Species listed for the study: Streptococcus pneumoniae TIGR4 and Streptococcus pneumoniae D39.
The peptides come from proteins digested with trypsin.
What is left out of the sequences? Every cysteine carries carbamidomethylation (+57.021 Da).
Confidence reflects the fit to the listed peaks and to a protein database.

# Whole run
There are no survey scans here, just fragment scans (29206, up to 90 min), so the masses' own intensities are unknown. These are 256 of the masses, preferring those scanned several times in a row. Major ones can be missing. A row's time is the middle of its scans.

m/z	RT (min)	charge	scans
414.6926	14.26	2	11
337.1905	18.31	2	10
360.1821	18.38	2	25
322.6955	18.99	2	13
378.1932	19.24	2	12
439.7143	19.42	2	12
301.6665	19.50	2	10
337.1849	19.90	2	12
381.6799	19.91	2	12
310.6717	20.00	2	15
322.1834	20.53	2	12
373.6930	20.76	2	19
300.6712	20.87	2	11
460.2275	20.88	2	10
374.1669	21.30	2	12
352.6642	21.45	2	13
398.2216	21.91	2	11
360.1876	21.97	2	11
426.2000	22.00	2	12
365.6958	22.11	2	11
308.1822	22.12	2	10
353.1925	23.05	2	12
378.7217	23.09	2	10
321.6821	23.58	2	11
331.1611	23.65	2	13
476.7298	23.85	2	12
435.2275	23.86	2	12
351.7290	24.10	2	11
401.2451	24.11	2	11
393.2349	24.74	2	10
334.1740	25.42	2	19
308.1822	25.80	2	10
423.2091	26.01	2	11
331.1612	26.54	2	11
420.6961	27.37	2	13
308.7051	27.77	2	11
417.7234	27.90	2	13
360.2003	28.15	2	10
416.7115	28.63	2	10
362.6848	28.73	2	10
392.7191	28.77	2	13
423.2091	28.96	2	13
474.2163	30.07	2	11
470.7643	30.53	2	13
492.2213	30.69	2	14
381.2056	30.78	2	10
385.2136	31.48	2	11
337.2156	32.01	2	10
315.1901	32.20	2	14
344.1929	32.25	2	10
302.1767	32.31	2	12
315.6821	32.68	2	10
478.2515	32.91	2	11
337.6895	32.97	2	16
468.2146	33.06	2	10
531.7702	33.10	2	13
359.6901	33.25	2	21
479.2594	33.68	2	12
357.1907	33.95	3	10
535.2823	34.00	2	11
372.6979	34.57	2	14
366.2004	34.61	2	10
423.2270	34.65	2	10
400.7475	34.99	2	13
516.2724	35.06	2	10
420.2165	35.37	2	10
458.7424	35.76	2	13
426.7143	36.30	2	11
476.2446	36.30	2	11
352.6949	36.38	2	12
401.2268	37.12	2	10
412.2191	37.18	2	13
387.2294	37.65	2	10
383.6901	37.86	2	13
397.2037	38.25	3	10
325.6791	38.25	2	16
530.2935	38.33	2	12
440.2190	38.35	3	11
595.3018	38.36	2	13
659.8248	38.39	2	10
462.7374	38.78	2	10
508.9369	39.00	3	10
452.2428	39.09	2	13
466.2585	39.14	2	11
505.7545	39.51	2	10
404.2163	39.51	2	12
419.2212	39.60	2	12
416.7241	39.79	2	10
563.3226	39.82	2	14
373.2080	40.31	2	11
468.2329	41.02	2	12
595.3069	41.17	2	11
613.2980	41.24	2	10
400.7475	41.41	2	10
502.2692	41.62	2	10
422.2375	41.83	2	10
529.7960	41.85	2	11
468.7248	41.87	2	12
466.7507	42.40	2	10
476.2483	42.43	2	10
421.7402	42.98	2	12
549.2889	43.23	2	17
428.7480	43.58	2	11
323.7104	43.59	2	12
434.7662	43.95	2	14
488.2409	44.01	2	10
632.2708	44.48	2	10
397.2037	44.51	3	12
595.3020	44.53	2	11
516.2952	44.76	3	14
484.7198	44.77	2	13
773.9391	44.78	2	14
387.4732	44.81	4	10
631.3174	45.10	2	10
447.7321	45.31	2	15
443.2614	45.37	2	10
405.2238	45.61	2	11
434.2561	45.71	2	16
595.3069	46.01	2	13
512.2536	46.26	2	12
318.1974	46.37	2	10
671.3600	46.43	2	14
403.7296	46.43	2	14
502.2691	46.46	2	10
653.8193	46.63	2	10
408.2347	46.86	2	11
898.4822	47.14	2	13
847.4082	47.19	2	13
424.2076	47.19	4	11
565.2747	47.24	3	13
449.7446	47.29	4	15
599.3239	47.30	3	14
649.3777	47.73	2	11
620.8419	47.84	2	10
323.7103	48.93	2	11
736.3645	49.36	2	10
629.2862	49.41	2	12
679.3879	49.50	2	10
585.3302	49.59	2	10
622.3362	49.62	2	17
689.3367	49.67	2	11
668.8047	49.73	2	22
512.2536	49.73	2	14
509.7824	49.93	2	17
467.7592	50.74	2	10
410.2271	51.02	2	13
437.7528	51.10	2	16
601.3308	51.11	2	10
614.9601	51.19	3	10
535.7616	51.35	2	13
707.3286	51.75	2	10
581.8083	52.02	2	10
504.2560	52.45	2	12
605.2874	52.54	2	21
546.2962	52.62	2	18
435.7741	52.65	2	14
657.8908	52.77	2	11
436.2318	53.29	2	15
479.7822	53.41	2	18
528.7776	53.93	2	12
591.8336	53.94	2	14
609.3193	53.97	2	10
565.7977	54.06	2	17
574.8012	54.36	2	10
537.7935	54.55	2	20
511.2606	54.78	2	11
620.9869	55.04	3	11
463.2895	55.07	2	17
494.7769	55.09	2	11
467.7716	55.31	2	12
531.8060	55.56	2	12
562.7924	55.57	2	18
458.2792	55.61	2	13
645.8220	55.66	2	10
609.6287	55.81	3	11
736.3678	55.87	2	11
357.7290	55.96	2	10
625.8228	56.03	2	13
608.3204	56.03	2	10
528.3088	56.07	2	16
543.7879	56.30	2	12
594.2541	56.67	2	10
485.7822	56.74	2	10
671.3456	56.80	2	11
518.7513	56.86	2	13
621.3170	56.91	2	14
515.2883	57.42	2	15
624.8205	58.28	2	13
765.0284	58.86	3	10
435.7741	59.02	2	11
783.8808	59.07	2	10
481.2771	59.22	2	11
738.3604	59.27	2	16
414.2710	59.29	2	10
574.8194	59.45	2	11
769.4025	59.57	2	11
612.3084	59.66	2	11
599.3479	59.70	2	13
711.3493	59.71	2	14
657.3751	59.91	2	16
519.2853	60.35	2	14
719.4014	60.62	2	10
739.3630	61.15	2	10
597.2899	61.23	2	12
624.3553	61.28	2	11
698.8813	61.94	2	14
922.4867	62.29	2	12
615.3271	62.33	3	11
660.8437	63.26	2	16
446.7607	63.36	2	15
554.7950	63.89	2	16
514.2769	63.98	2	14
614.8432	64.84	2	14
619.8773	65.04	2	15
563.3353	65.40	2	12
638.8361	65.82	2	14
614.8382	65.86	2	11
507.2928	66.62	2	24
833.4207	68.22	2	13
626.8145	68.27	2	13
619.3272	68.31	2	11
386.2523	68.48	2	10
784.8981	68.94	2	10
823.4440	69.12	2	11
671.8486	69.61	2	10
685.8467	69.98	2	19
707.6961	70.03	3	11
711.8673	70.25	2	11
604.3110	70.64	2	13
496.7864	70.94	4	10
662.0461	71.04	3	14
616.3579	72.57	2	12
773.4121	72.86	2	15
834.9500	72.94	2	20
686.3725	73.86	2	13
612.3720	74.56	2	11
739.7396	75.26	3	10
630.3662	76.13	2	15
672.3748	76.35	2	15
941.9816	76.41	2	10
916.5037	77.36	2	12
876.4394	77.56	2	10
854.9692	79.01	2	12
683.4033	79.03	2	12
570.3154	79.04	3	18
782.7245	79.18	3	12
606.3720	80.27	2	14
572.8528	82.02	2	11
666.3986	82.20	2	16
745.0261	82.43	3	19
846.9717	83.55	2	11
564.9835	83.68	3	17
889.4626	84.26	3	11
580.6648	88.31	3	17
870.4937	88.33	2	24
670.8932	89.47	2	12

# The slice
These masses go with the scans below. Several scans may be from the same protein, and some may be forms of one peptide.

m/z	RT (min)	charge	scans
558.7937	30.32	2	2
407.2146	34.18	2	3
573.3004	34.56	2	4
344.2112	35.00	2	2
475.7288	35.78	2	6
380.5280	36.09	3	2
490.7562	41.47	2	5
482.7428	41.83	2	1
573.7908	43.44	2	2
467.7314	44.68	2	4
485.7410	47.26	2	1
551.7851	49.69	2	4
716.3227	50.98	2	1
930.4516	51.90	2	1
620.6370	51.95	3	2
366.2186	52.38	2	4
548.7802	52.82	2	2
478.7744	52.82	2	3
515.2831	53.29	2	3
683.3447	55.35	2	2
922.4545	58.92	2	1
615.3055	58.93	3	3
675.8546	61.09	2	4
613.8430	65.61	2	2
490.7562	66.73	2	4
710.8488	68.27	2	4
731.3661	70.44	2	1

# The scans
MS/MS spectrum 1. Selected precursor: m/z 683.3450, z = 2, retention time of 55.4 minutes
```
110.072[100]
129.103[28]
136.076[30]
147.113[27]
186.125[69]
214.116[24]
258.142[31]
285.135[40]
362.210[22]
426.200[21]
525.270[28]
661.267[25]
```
Peak assignments: Imm-H (110.072), y1-18 (129.103), Imm-Y (136.076), y1 (147.113), y2-17 (258.142), b2 (285.135), y3 (362.210), y4 (525.270)
Peptide: HFDQSILYSQK [0.90]
Protein: Hydroxymethylglutaryl-CoA synthase (mvaS, A0A0H2ZLW5)

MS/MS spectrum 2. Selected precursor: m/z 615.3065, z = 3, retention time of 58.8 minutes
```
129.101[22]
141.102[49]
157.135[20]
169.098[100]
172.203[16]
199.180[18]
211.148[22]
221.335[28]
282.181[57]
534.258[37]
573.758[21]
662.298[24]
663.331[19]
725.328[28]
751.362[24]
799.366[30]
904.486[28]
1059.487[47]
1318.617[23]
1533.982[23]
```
Peak assignments: y1-18 (129.101), int. PA-28 (141.102), int. PA (169.098), b2 (211.148), b3 (282.181), y5 (534.258), y10^2 (573.758), y6 (662.298), y13^2 (725.328), y7 (799.366), y9 (1059.487), y12 (1318.617)
Peptide: IPAIMTASPYHQGTNDK [0.99]
Protein: Xaa-Pro dipeptidyl-peptidase (pepX, Q04L26)

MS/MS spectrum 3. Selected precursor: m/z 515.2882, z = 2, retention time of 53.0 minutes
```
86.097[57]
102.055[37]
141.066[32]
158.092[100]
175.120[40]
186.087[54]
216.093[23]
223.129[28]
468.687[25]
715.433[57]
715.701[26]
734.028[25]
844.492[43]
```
Peak assignments: Imm-L/I (86.097), Imm-E (102.055), a2 (158.092), y1 (175.120), b2 (186.087), y7 (715.433), y8 (844.492)
Peptide: NAEGGLILSR [0.90]
Protein: Glycosyl hydrolase, family protein 31 (SPD_0285, A0A0H2ZNX8)

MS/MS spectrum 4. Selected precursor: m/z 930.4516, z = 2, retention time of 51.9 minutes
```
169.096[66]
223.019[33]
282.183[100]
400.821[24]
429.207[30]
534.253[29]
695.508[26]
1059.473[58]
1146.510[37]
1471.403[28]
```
Relative to scan 2, this peptide measures about 15.99 Da heavier. Recurring here: scan 2's b3, y5 and y9.
Peak assignments: int. PA (169.096), b3 (282.183), y5 (534.253), y9 (1059.473), y10 (1146.510)
Peptide: IPAIM[+15.9949]TASPYHQGTNDK [0.90]
Protein: Xaa-Pro dipeptidyl-peptidase (pepX, Q04L26)

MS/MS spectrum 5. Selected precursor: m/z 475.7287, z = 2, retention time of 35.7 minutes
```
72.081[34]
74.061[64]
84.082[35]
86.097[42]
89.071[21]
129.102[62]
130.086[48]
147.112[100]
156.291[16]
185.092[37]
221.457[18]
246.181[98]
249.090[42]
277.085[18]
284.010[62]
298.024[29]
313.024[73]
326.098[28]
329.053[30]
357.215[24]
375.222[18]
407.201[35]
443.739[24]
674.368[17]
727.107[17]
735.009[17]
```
Peak assignments: Imm-V (72.081), Imm-K-17 (84.082), Imm-L/I (86.097), y1-18 (129.102), y1-17 (130.086), y1 (147.112), y2 (246.181), a2 (249.090), b2 (277.085), y3-18 (357.215), y3 (375.222), y6 (674.368)
Peptide: M[+15.9949]EGELEVK [0.99]
Protein: Xaa-Pro dipeptidyl-peptidase (pepX, Q04L26)

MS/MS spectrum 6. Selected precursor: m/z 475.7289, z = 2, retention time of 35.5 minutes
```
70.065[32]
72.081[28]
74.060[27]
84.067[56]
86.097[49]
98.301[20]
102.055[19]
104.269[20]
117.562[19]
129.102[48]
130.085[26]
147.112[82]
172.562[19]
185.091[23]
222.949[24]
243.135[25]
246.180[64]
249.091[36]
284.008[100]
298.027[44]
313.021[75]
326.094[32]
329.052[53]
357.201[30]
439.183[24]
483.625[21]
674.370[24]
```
The same precursor as scan 5 and at about the same time. Shared peaks include scan 5's y1, y2 and y6.
Peak assignments: Imm-V (72.081), Imm-L/I (86.097), Imm-E (102.055), y1-18 (129.102), y1-17 (130.085), y1 (147.112), y2 (246.180), a2 (249.091), y6 (674.370)
Peptide: M[+15.9949]EGELEVK [0.90]
Protein: Xaa-Pro dipeptidyl-peptidase (pepX, Q04L26)

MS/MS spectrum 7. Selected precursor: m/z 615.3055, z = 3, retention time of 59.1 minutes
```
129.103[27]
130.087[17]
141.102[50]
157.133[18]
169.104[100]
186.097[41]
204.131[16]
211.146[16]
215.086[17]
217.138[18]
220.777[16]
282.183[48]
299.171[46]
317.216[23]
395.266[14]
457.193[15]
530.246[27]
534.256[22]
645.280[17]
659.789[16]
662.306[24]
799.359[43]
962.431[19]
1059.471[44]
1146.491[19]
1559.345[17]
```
The same precursor as scan 2 and at about the same time. The peaks in common include scan 2's b2, b3, y5, y6, y7 and y9.
Peak assignments: y1-18 (129.103), y1-17 (130.087), b2 (211.146), b3 (282.183), b4 (395.266), y9^2 (530.246), y5 (534.256), y6-17 (645.280), y6 (662.306), y7 (799.359), y8 (962.431), y9 (1059.471)
Peptide: IPAIMTASPYHQGTNDK [0.99]
Protein: Xaa-Pro dipeptidyl-peptidase (pepX, Q04L26)

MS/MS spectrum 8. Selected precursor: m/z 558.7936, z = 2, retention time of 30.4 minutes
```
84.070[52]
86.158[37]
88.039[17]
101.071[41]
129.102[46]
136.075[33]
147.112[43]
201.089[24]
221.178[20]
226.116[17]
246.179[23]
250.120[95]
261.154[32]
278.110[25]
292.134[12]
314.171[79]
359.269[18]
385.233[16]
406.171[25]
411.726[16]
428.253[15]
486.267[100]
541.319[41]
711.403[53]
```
Peak assignments: Imm-Q (101.071), y1-18 (129.102), Imm-Y (136.075), y1 (147.112), int. QP (226.116), a2 (250.120), y2 (261.154), b2 (278.110), b3 (406.171), y7-17^2 (411.726), y4 (486.267), y6 (711.403)
Peptide: NYQPKPQNK [0.99]
Protein: Alkaline shock response membrane anchor protein AmaP (SPD_1588, A0A0H2ZMQ5)

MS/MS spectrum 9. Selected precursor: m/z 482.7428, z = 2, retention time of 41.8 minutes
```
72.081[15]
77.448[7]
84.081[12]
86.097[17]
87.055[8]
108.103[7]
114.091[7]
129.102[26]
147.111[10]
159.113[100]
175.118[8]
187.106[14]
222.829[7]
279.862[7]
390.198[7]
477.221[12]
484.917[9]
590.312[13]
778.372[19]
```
Peak assignments: Imm-V (72.081), Imm-K-17 (84.081), Imm-L/I (86.097), y1-18 (129.102), y1 (147.111), a2 (159.113), b2 (187.106), y4 (390.198), y5 (477.221), y6 (590.312), y8 (778.372)
Peptide: SVGMLSGGEK [0.99]
Protein: ABC transporter, ATP-binding protein (SPD_0998, A0A0H2ZQ80)

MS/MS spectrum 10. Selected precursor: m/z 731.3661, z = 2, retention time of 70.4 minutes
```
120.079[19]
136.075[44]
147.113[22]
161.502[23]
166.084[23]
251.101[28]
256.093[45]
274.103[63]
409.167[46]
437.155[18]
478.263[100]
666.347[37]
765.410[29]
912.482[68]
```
Peak assignments: Imm-F (120.079), Imm-Y (136.075), y1 (147.113), b3-18 (256.093), b3 (274.103), y4 (478.263), y6 (666.347), y7 (765.410), y8 (912.482)
Peptide: ASDYIFVTSPSFK [0.99]
Protein: Capsular polysaccharide biosynthesis protein Cps4F (cps4F, A0A0H2UNL7)

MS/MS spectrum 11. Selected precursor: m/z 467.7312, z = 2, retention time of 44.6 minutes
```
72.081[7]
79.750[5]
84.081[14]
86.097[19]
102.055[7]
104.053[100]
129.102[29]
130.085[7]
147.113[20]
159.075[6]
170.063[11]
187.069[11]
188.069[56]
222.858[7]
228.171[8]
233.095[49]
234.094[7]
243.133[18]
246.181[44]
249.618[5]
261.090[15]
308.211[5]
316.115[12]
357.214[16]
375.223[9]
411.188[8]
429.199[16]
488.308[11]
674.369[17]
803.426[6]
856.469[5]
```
Relative to scan 5, this peptide measures about 16.00 Da lighter. Shared peaks include that scan's y1, y2, y3 and y6. Moved by the same mass: that scan's b2 to 261.090.
Peak assignments: Imm-V (72.081), Imm-K-17 (84.081), Imm-L/I (86.097), Imm-E (102.055), Imm-M (104.053), y1-18 (129.102), y1-17 (130.085), y1 (147.113), int. EG-28 (159.075), int. EG (187.069), y2-18 (228.171), a2 (233.095), int. EL (243.133), y2 (246.181), b2 (261.090), int. EGE (316.115), y3-18 (357.214), y3 (375.223), int. EGEL (429.199), y4 (488.308), y6 (674.369)
Peptide: MEGELEVK [0.99]
Protein: Xaa-Pro dipeptidyl-peptidase (pepX, Q04L26)

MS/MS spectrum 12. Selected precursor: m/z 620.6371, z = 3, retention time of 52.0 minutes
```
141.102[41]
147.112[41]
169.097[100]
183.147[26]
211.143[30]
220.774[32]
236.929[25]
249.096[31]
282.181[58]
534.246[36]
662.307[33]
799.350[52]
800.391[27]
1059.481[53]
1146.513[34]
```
The same neutral mass as scan 4, in a different charge state and at about the same time. The peaks in common include that scan's b3, y5, y9 and y10.
Peak assignments: int. PA-28 (141.102), y1 (147.112), int. PA (169.097), a2 (183.147), b2 (211.143), b3 (282.181), y5 (534.246), y6 (662.307), y9 (1059.481), y10 (1146.513)
Peptide: IPAIM[+15.9949]TASPYHQGTNDK [0.90]
Protein: Xaa-Pro dipeptidyl-peptidase (pepX, Q04L26)

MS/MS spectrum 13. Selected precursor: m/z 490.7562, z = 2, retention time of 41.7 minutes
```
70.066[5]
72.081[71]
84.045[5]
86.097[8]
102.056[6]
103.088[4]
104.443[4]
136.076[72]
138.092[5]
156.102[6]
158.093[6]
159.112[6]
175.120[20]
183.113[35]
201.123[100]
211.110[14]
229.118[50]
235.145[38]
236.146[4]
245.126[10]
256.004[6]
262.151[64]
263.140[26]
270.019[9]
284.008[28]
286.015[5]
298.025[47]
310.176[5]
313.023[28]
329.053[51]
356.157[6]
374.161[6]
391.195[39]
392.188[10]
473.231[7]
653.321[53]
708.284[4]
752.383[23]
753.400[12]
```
Peak assignments: Imm-V (72.081), Imm-E-18 (84.045), a1 (102.056), Imm-Y (136.076), y1-17 (158.093), y1 (175.120), a2 (201.123), b2-18 (211.110), b2 (229.118), int. VY-28 (235.145), int. VY-28 isotope (236.146), y2-17 (245.126), y2 (262.151), int. VY (263.140), b3-18 (310.176), y3-17 (374.161), y3 (391.195), b4-18 (473.231), y5 (653.321), y6 (752.383)
Peptide: EVVYVESR [0.99]
Protein: Xaa-Pro dipeptidyl-peptidase (pepX, Q04L26)

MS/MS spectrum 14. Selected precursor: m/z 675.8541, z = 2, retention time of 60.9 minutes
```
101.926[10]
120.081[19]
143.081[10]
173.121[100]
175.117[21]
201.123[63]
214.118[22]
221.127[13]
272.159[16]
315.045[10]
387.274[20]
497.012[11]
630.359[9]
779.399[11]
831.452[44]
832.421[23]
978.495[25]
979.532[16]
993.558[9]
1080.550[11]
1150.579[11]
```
Peak assignments: Imm-F (120.081), y1 (175.117), b2 (201.123), b3 (272.159), y3 (387.274), y5 (630.359), y8 (978.495), y10 (1150.579)
Peptide: SLATFSNQDVIR [0.99]
Protein: Xaa-Pro dipeptidyl-peptidase (pepX, Q04L26)

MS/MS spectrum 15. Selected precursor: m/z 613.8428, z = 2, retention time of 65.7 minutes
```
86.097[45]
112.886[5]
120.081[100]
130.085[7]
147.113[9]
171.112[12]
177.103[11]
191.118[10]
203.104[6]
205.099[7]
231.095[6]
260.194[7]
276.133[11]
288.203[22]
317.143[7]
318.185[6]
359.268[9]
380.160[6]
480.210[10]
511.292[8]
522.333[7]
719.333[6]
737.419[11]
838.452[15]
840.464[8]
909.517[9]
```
Peak assignments: Imm-L/I (86.097), Imm-F (120.081), y1-17 (130.085), y1 (147.113), b2 (171.112), int. GF-28 (177.103), int. GF (205.099), y2 (260.194), int. GFA (276.133), b3 (318.185), y3 (359.268), int. TSQY (480.210), y4 (522.333), y6 (737.419), y7 (838.452), y8 (909.517)
Peptide: IGFATSQYVLK [0.99]
Protein: Hydroxymethylglutaryl-CoA synthase (mvaS, A0A0H2ZLW5)

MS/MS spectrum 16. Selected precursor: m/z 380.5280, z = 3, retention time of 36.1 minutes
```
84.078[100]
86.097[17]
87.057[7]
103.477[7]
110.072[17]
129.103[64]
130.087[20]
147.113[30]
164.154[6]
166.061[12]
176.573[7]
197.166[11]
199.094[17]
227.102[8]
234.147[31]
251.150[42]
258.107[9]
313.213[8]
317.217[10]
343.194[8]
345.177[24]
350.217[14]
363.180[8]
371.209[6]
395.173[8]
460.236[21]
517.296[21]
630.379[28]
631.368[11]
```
Peak assignments: Imm-L/I (86.097), Imm-H (110.072), y1-18 (129.103), y1-17 (130.087), y1 (147.113), y2 (234.147), b2 (251.150), y3-18 (345.177), b3 (350.217), y3 (363.180), y4 (460.236)
Peptide: LHVENSPESK [0.99]
Protein: Hydroxymethylglutaryl-CoA synthase (mvaS, A0A0H2ZLW5)

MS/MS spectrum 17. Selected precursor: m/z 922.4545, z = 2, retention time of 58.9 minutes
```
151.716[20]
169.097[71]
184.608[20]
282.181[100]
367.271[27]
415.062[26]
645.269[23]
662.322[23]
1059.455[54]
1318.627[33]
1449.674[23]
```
Peak assignments: b3 (282.181), y6 (662.322), y12 (1318.627)
Peptide: IPAIMTASPYHQGTNDK [0.60]
Protein: Xaa-Pro dipeptidyl-peptidase (pepX, Q04L26), if the peptide is right

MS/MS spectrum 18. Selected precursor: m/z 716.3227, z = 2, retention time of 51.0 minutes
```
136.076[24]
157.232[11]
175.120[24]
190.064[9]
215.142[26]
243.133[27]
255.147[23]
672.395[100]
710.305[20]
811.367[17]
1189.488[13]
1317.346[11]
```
Peak assignments: Imm-Y (136.076), y1 (175.120), a2 (215.142), b2 (243.133), y6 (710.305), y7 (811.367)
Peptide: LEYSQTGSFEDR [0.90]
Protein: Glycosyl hydrolase, family protein 31 (SPD_0285, A0A0H2ZNX8)

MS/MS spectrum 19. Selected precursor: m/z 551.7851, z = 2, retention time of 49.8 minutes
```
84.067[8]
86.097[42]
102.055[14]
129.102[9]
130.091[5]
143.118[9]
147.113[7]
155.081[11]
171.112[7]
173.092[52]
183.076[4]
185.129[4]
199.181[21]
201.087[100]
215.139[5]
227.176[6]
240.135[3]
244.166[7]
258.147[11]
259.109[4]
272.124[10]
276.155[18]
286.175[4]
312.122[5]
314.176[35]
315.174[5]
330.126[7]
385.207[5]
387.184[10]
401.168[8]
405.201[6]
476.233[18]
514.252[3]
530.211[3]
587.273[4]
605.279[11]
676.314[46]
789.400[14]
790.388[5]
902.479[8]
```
Peak assignments: Imm-L/I (86.097), Imm-E (102.055), y1-18 (129.102), y1 (147.113), a2 (173.092), b2-18 (183.076), int. IA (185.129), int. LI-28 (199.181), b2 (201.087), int. LI (227.176), y2-18 (258.147), int. AEA (272.124), y2 (276.155), a3 (286.175), int. IAEA (385.207), y3-18 (387.184), int. AEAE (401.168), y3 (405.201), y4 (476.233), y5-18 (587.273), y5 (605.279), y6 (676.314), y7 (789.400), y8 (902.479)
Peptide: AELIAEAEEK [0.99]
Protein: Xaa-Pro dipeptidyl-peptidase (pepX, Q04L26)

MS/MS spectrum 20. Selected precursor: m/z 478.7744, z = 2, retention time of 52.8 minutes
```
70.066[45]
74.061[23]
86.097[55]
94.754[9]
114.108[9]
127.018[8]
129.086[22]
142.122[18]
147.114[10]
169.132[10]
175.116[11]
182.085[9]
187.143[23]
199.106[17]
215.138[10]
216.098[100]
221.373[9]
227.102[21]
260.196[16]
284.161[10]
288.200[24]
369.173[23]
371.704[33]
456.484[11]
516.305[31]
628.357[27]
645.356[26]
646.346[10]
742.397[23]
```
Peak assignments: Imm-P (70.066), Imm-L/I (86.097), y1 (175.116), a2 (187.143), int. TP (199.106), b2 (215.138), int. PE (227.102), y2 (288.200), y6^2 (371.704), y4 (516.305), y5 (645.356), y6 (742.397)
Peptide: LTPEVEIR [0.98]
Protein: ABC transporter, ATP-binding protein (SPD_0998, A0A0H2ZQ80)

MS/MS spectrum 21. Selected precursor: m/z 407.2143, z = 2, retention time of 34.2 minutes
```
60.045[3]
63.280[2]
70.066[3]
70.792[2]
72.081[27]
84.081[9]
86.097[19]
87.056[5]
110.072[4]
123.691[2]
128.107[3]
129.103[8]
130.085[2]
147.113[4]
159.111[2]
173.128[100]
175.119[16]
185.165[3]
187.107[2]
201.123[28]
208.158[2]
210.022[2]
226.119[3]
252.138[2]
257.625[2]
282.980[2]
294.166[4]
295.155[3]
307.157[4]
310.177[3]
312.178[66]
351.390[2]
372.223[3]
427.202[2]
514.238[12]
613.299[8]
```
Peak assignments: a1 (60.045), Imm-V (72.081), Imm-L/I (86.097), Imm-H (110.072), int. VS-28 (159.111), a2 (173.128), y1 (175.119), int. VS (187.107), b2 (201.123), y4^2 (257.625), y2-18 (294.166), y2-17 (295.155), y5^2 (307.157), y2 (312.178), y3 (427.202), y4 (514.238), y5 (613.299)
Peptide: SLVSDHR [0.99]
Protein: Alkaline shock response membrane anchor protein AmaP (SPD_1588, A0A0H2ZMQ5)

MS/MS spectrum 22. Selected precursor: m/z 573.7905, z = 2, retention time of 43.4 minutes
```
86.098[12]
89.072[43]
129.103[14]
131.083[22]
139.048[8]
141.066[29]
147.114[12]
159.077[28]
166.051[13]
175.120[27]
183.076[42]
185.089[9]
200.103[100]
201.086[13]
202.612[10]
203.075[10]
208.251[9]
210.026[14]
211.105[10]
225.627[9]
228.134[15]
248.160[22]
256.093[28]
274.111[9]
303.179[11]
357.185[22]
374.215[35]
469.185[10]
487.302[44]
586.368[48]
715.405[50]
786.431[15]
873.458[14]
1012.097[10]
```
Peak assignments: Imm-L/I (86.098), a2 (131.083), b2-18 (141.066), b2 (159.077), y1 (175.120), int. AE-18 (183.076), int. AQ (200.103), int. AE (201.086), b3-18 (256.093), y2 (303.179), y3-17 (357.185), y3 (374.215), y4 (487.302), y5 (586.368), y6 (715.405)
Peptide: GTDSAEVIAQR [0.99]
Protein: Guanylate kinase (gmk, Q97PA3)

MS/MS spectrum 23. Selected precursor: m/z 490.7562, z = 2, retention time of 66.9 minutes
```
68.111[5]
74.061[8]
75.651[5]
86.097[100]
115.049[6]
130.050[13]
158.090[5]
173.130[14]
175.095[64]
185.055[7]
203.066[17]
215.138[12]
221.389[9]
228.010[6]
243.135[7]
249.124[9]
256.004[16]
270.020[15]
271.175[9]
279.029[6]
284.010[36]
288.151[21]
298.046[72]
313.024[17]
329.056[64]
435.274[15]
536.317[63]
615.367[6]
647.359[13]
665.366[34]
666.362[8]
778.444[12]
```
Peak assignments: Imm-T (74.061), Imm-L/I (86.097), y1-17 (158.090), b2-18 (185.055), b2 (203.066), int. LE-28 (215.138), int. LE (243.135), int. TF (249.124), y2-17 (271.175), a3 (288.151), y3 (435.274), y4 (536.317), y5-18 (647.359), y5 (665.366), y6 (778.444)
Peptide: DSLETFLR [0.99]
Protein: Xaa-Pro dipeptidyl-peptidase (pepX, Q04L26)

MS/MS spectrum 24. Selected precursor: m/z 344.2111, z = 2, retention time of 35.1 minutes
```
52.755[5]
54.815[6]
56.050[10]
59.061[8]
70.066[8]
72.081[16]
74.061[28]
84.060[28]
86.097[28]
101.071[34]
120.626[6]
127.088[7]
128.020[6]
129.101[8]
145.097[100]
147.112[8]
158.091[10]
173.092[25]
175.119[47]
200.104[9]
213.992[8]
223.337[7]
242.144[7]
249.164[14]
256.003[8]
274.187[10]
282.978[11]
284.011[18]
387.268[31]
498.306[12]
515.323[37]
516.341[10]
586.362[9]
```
Peak assignments: none made
Peptide: no reliable match

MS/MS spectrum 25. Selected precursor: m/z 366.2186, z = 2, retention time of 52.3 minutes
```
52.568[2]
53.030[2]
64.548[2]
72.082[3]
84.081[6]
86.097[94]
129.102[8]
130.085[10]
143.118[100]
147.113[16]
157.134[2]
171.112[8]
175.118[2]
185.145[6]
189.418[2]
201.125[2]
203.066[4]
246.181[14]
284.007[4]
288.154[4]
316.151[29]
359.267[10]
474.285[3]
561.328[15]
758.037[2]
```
Peak assignments: Imm-V (72.082), Imm-K-17 (84.081), Imm-L/I (86.097), y1-18 (129.102), y1-17 (130.085), a2 (143.118), y1 (147.113), b2 (171.112), int. LS (201.125), int. SD (203.066), y2 (246.181), int. LSD (316.151), y3 (359.267), y4 (474.285), y5 (561.328)
Peptide: GLSDLVK [0.99]
Protein: Xaa-Pro dipeptidyl-peptidase (pepX, Q04L26)

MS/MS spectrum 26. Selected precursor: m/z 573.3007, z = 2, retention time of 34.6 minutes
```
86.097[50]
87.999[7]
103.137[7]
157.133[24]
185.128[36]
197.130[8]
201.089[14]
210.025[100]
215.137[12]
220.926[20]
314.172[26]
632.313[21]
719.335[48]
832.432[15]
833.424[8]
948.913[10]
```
Peak assignments: Imm-L/I (86.097), a2 (157.133), b2 (185.128), int. AE (201.089), b3 (314.172), y6 (632.313), y7 (719.335), y8 (832.432)
Peptide: IAELSGGQNTR [0.90]
Protein: ABC transporter, ATP-binding protein (SPD_0998, A0A0H2ZQ80)

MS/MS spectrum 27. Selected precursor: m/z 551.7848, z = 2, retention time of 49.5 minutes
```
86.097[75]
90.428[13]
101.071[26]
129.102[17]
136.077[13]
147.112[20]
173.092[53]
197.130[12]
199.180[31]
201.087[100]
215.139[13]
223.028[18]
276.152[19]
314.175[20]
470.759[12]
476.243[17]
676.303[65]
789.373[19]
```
The same precursor as scan 19 and at about the same time. Recurring here: that scan's b2, y1, y2, y4 and y6.
Peak assignments: Imm-L/I (86.097), y1-18 (129.102), y1 (147.112), a2 (173.092), b2 (201.087), y2 (276.152), b3 (314.175), y4 (476.243), y6 (676.303)
Peptide: AELIAEAEEK [0.99]
Protein: Xaa-Pro dipeptidyl-peptidase (pepX, Q04L26)

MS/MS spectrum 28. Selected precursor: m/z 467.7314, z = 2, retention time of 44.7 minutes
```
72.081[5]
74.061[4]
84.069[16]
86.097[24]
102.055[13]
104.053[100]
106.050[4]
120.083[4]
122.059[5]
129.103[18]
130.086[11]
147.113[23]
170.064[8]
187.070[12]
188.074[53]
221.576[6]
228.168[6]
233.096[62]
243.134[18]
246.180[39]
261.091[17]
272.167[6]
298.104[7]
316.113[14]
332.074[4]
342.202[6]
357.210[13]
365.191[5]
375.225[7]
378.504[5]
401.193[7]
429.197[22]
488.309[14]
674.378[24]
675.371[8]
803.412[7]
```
The same precursor as scan 11 and at about the same time. Shared peaks include that scan's b2, y1, y2, y3, y4 and y6.
Peak assignments: Imm-V (72.081), Imm-L/I (86.097), Imm-E (102.055), Imm-M (104.053), y1-18 (129.103), y1-17 (130.086), y1 (147.113), int. EG (187.070), a2 (233.096), int. EL (243.134), y2 (246.180), b2 (261.091), int. EGE-18 (298.104), int. EGE (316.113), int. LEV (342.202), y3-18 (357.210), y3 (375.225), int. EGEL (429.197), y4 (488.309), y6 (674.378), y7 (803.412)
Peptide: MEGELEVK [0.99]
Protein: Xaa-Pro dipeptidyl-peptidase (pepX, Q04L26)

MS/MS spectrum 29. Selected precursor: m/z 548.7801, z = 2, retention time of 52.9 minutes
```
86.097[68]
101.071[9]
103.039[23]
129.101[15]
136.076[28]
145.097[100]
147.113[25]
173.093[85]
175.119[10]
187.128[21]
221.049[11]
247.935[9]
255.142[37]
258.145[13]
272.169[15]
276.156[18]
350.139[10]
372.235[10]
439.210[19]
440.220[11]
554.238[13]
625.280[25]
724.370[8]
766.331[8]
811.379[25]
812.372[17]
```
Peak assignments: Imm-L/I (86.097), y1-18 (129.101), Imm-Y (136.076), a2 (145.097), y1 (147.113), b2 (173.093), y2-18 (258.145), y2 (276.156), y3 (439.210), y4 (554.238), y5 (625.280), y7 (811.379)
Peptide: TALSVADYEK [0.99]
Protein: Hydroxymethylglutaryl-CoA synthase (mvaS, A0A0H2ZLW5)

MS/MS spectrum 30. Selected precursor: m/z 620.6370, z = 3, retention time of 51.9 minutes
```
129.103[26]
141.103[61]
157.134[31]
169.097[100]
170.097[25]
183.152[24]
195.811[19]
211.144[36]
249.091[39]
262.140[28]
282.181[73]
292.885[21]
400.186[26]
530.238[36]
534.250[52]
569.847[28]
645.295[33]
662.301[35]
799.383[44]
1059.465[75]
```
Same precursor as scan 12 and at about the same time. Shared peaks include that scan's b2, b3, y5, y6 and y9.
Peak assignments: y1-18 (129.103), int. PA-28 (141.103), int. PA (169.097), a2 (183.152), b2 (211.144), int. M[+15.9949]T (249.091), y2 (262.140), b3 (282.181), y7^2 (400.186), y9^2 (530.238), y5 (534.250), y6-17 (645.295), y6 (662.301), y7 (799.383), y9 (1059.465)
Peptide: IPAIM[+15.9949]TASPYHQGTNDK [0.90]
Protein: Xaa-Pro dipeptidyl-peptidase (pepX, Q04L26)

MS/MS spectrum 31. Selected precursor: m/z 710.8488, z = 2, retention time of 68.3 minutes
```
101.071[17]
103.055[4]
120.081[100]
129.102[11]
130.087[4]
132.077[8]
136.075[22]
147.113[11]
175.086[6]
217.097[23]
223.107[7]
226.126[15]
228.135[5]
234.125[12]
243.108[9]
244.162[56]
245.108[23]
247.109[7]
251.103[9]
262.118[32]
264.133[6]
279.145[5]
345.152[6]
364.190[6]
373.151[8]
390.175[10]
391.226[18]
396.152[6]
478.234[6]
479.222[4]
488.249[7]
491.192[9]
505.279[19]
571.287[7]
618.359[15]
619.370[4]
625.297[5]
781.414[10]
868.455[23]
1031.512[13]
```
Peak assignments: Imm-Q (101.071), Imm-F (120.081), y1-18 (129.102), y1-17 (130.087), Imm-Y (136.075), y1 (147.113), int. YS-28 (223.107), int. IN (228.135), a2 (234.125), int. NQ (243.108), y2 (244.162), int. YS (251.103), b2 (262.118), b3-17 (373.151), b3 (390.175), y4-17 (488.249), y4 (505.279), y9-18^2 (571.287), y5 (618.359), y6 (781.414), y7 (868.455), y8 (1031.512)
Peptide: FNQYSYINFPK [0.99]
Protein: Xaa-Pro dipeptidyl-peptidase (pepX, Q04L26)

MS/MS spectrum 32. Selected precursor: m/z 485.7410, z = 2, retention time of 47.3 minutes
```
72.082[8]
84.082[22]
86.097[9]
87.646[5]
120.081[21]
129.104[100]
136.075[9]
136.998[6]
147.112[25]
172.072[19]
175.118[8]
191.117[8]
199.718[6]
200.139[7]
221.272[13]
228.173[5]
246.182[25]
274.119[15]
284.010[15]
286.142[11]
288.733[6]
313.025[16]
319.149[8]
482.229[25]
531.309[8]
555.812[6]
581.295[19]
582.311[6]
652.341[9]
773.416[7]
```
Peak assignments: Imm-V (72.082), Imm-F (120.081), Imm-Y (136.075), b2 (172.072), y1 (175.118), y4 (482.229), y5 (581.295), y6 (652.341)
Peptide: GNFAVYGSR [0.99]
Protein: Glycosyl hydrolase, family protein 31 (SPD_0285, A0A0H2ZNX8)

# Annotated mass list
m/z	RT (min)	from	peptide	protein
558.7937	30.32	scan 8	NYQPKPQNK	Alkaline shock response membrane anchor protein AmaP (A0A0H2ZMQ5)
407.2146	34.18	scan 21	SLVSDHR	Alkaline shock response membrane anchor protein AmaP (A0A0H2ZMQ5)
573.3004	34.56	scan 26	IAELSGGQNTR	ABC transporter, ATP-binding protein (A0A0H2ZQ80)
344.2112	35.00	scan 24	not assigned	-
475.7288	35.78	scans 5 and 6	M[+15.9949]EGELEVK	pepX
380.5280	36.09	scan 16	LHVENSPESK	mvaS
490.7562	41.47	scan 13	EVVYVESR	pepX
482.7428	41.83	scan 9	SVGMLSGGEK	ABC transporter, ATP-binding protein (A0A0H2ZQ80)
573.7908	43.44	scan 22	GTDSAEVIAQR	gmk
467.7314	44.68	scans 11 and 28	MEGELEVK	pepX
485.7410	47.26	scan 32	GNFAVYGSR	Glycosyl hydrolase, family protein 31 (A0A0H2ZNX8)
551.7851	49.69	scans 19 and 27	AELIAEAEEK	pepX
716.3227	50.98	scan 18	LEYSQTGSFEDR	Glycosyl hydrolase, family protein 31 (A0A0H2ZNX8)
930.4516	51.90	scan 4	IPAIM[+15.9949]TASPYHQGTNDK	pepX
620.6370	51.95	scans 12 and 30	IPAIM[+15.9949]TASPYHQGTNDK	pepX
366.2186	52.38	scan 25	GLSDLVK	pepX
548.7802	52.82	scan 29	TALSVADYEK	mvaS
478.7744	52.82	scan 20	LTPEVEIR	ABC transporter, ATP-binding protein (A0A0H2ZQ80)
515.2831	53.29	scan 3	NAEGGLILSR	Glycosyl hydrolase, family protein 31 (A0A0H2ZNX8)
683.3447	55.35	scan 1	HFDQSILYSQK	mvaS
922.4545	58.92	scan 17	IPAIMTASPYHQGTNDK (uncertain)	pepX, if the peptide is right
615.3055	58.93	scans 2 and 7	IPAIMTASPYHQGTNDK	pepX
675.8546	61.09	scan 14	SLATFSNQDVIR	pepX
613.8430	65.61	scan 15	IGFATSQYVLK	mvaS
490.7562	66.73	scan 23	DSLETFLR	pepX
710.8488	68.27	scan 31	FNQYSYINFPK	pepX
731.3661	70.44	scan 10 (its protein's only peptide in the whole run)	ASDYIFVTSPSFK	cps4F (rests on one peptide)

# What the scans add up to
- Scans 1, 15, 16 and 29: 4 peptides of Hydroxymethylglutaryl-CoA synthase (mvaS, A0A0H2ZLW5). These scans cover residues 16-26, 131-140, 271-281 and 348-357 of its 398 residues.
- Scans 2, 4, 5, 6, 7, 11, 12, 13, 14, 19, 23, 25, 27, 28, 30 and 31: 8 peptides of Xaa-Pro dipeptidyl-peptidase (pepX, Q04L26). These scans cover residues 3-13, 35-42, 157-176, 183-189, 201-217, 226-233 and 254-263 of its 757 residues. Scan 17 may belong here too.
- Scans 3, 18 and 32: 3 peptides of Glycosyl hydrolase, family protein 31 (SPD_0285, A0A0H2ZNX8). These scans cover residues 21-32, 83-91 and 354-363 of its 737 residues.
- Scans 8 and 21: 2 peptides of Alkaline shock response membrane anchor protein AmaP (SPD_1588, A0A0H2ZMQ5). These scans cover residues 104-110 and 173-181 of its 188 residues.
- Scans 9, 20 and 26: 3 peptides of ABC transporter, ATP-binding protein (SPD_0998, A0A0H2ZQ80). These scans cover residues 160-170, 417-424 and 440-449 of its 633 residues.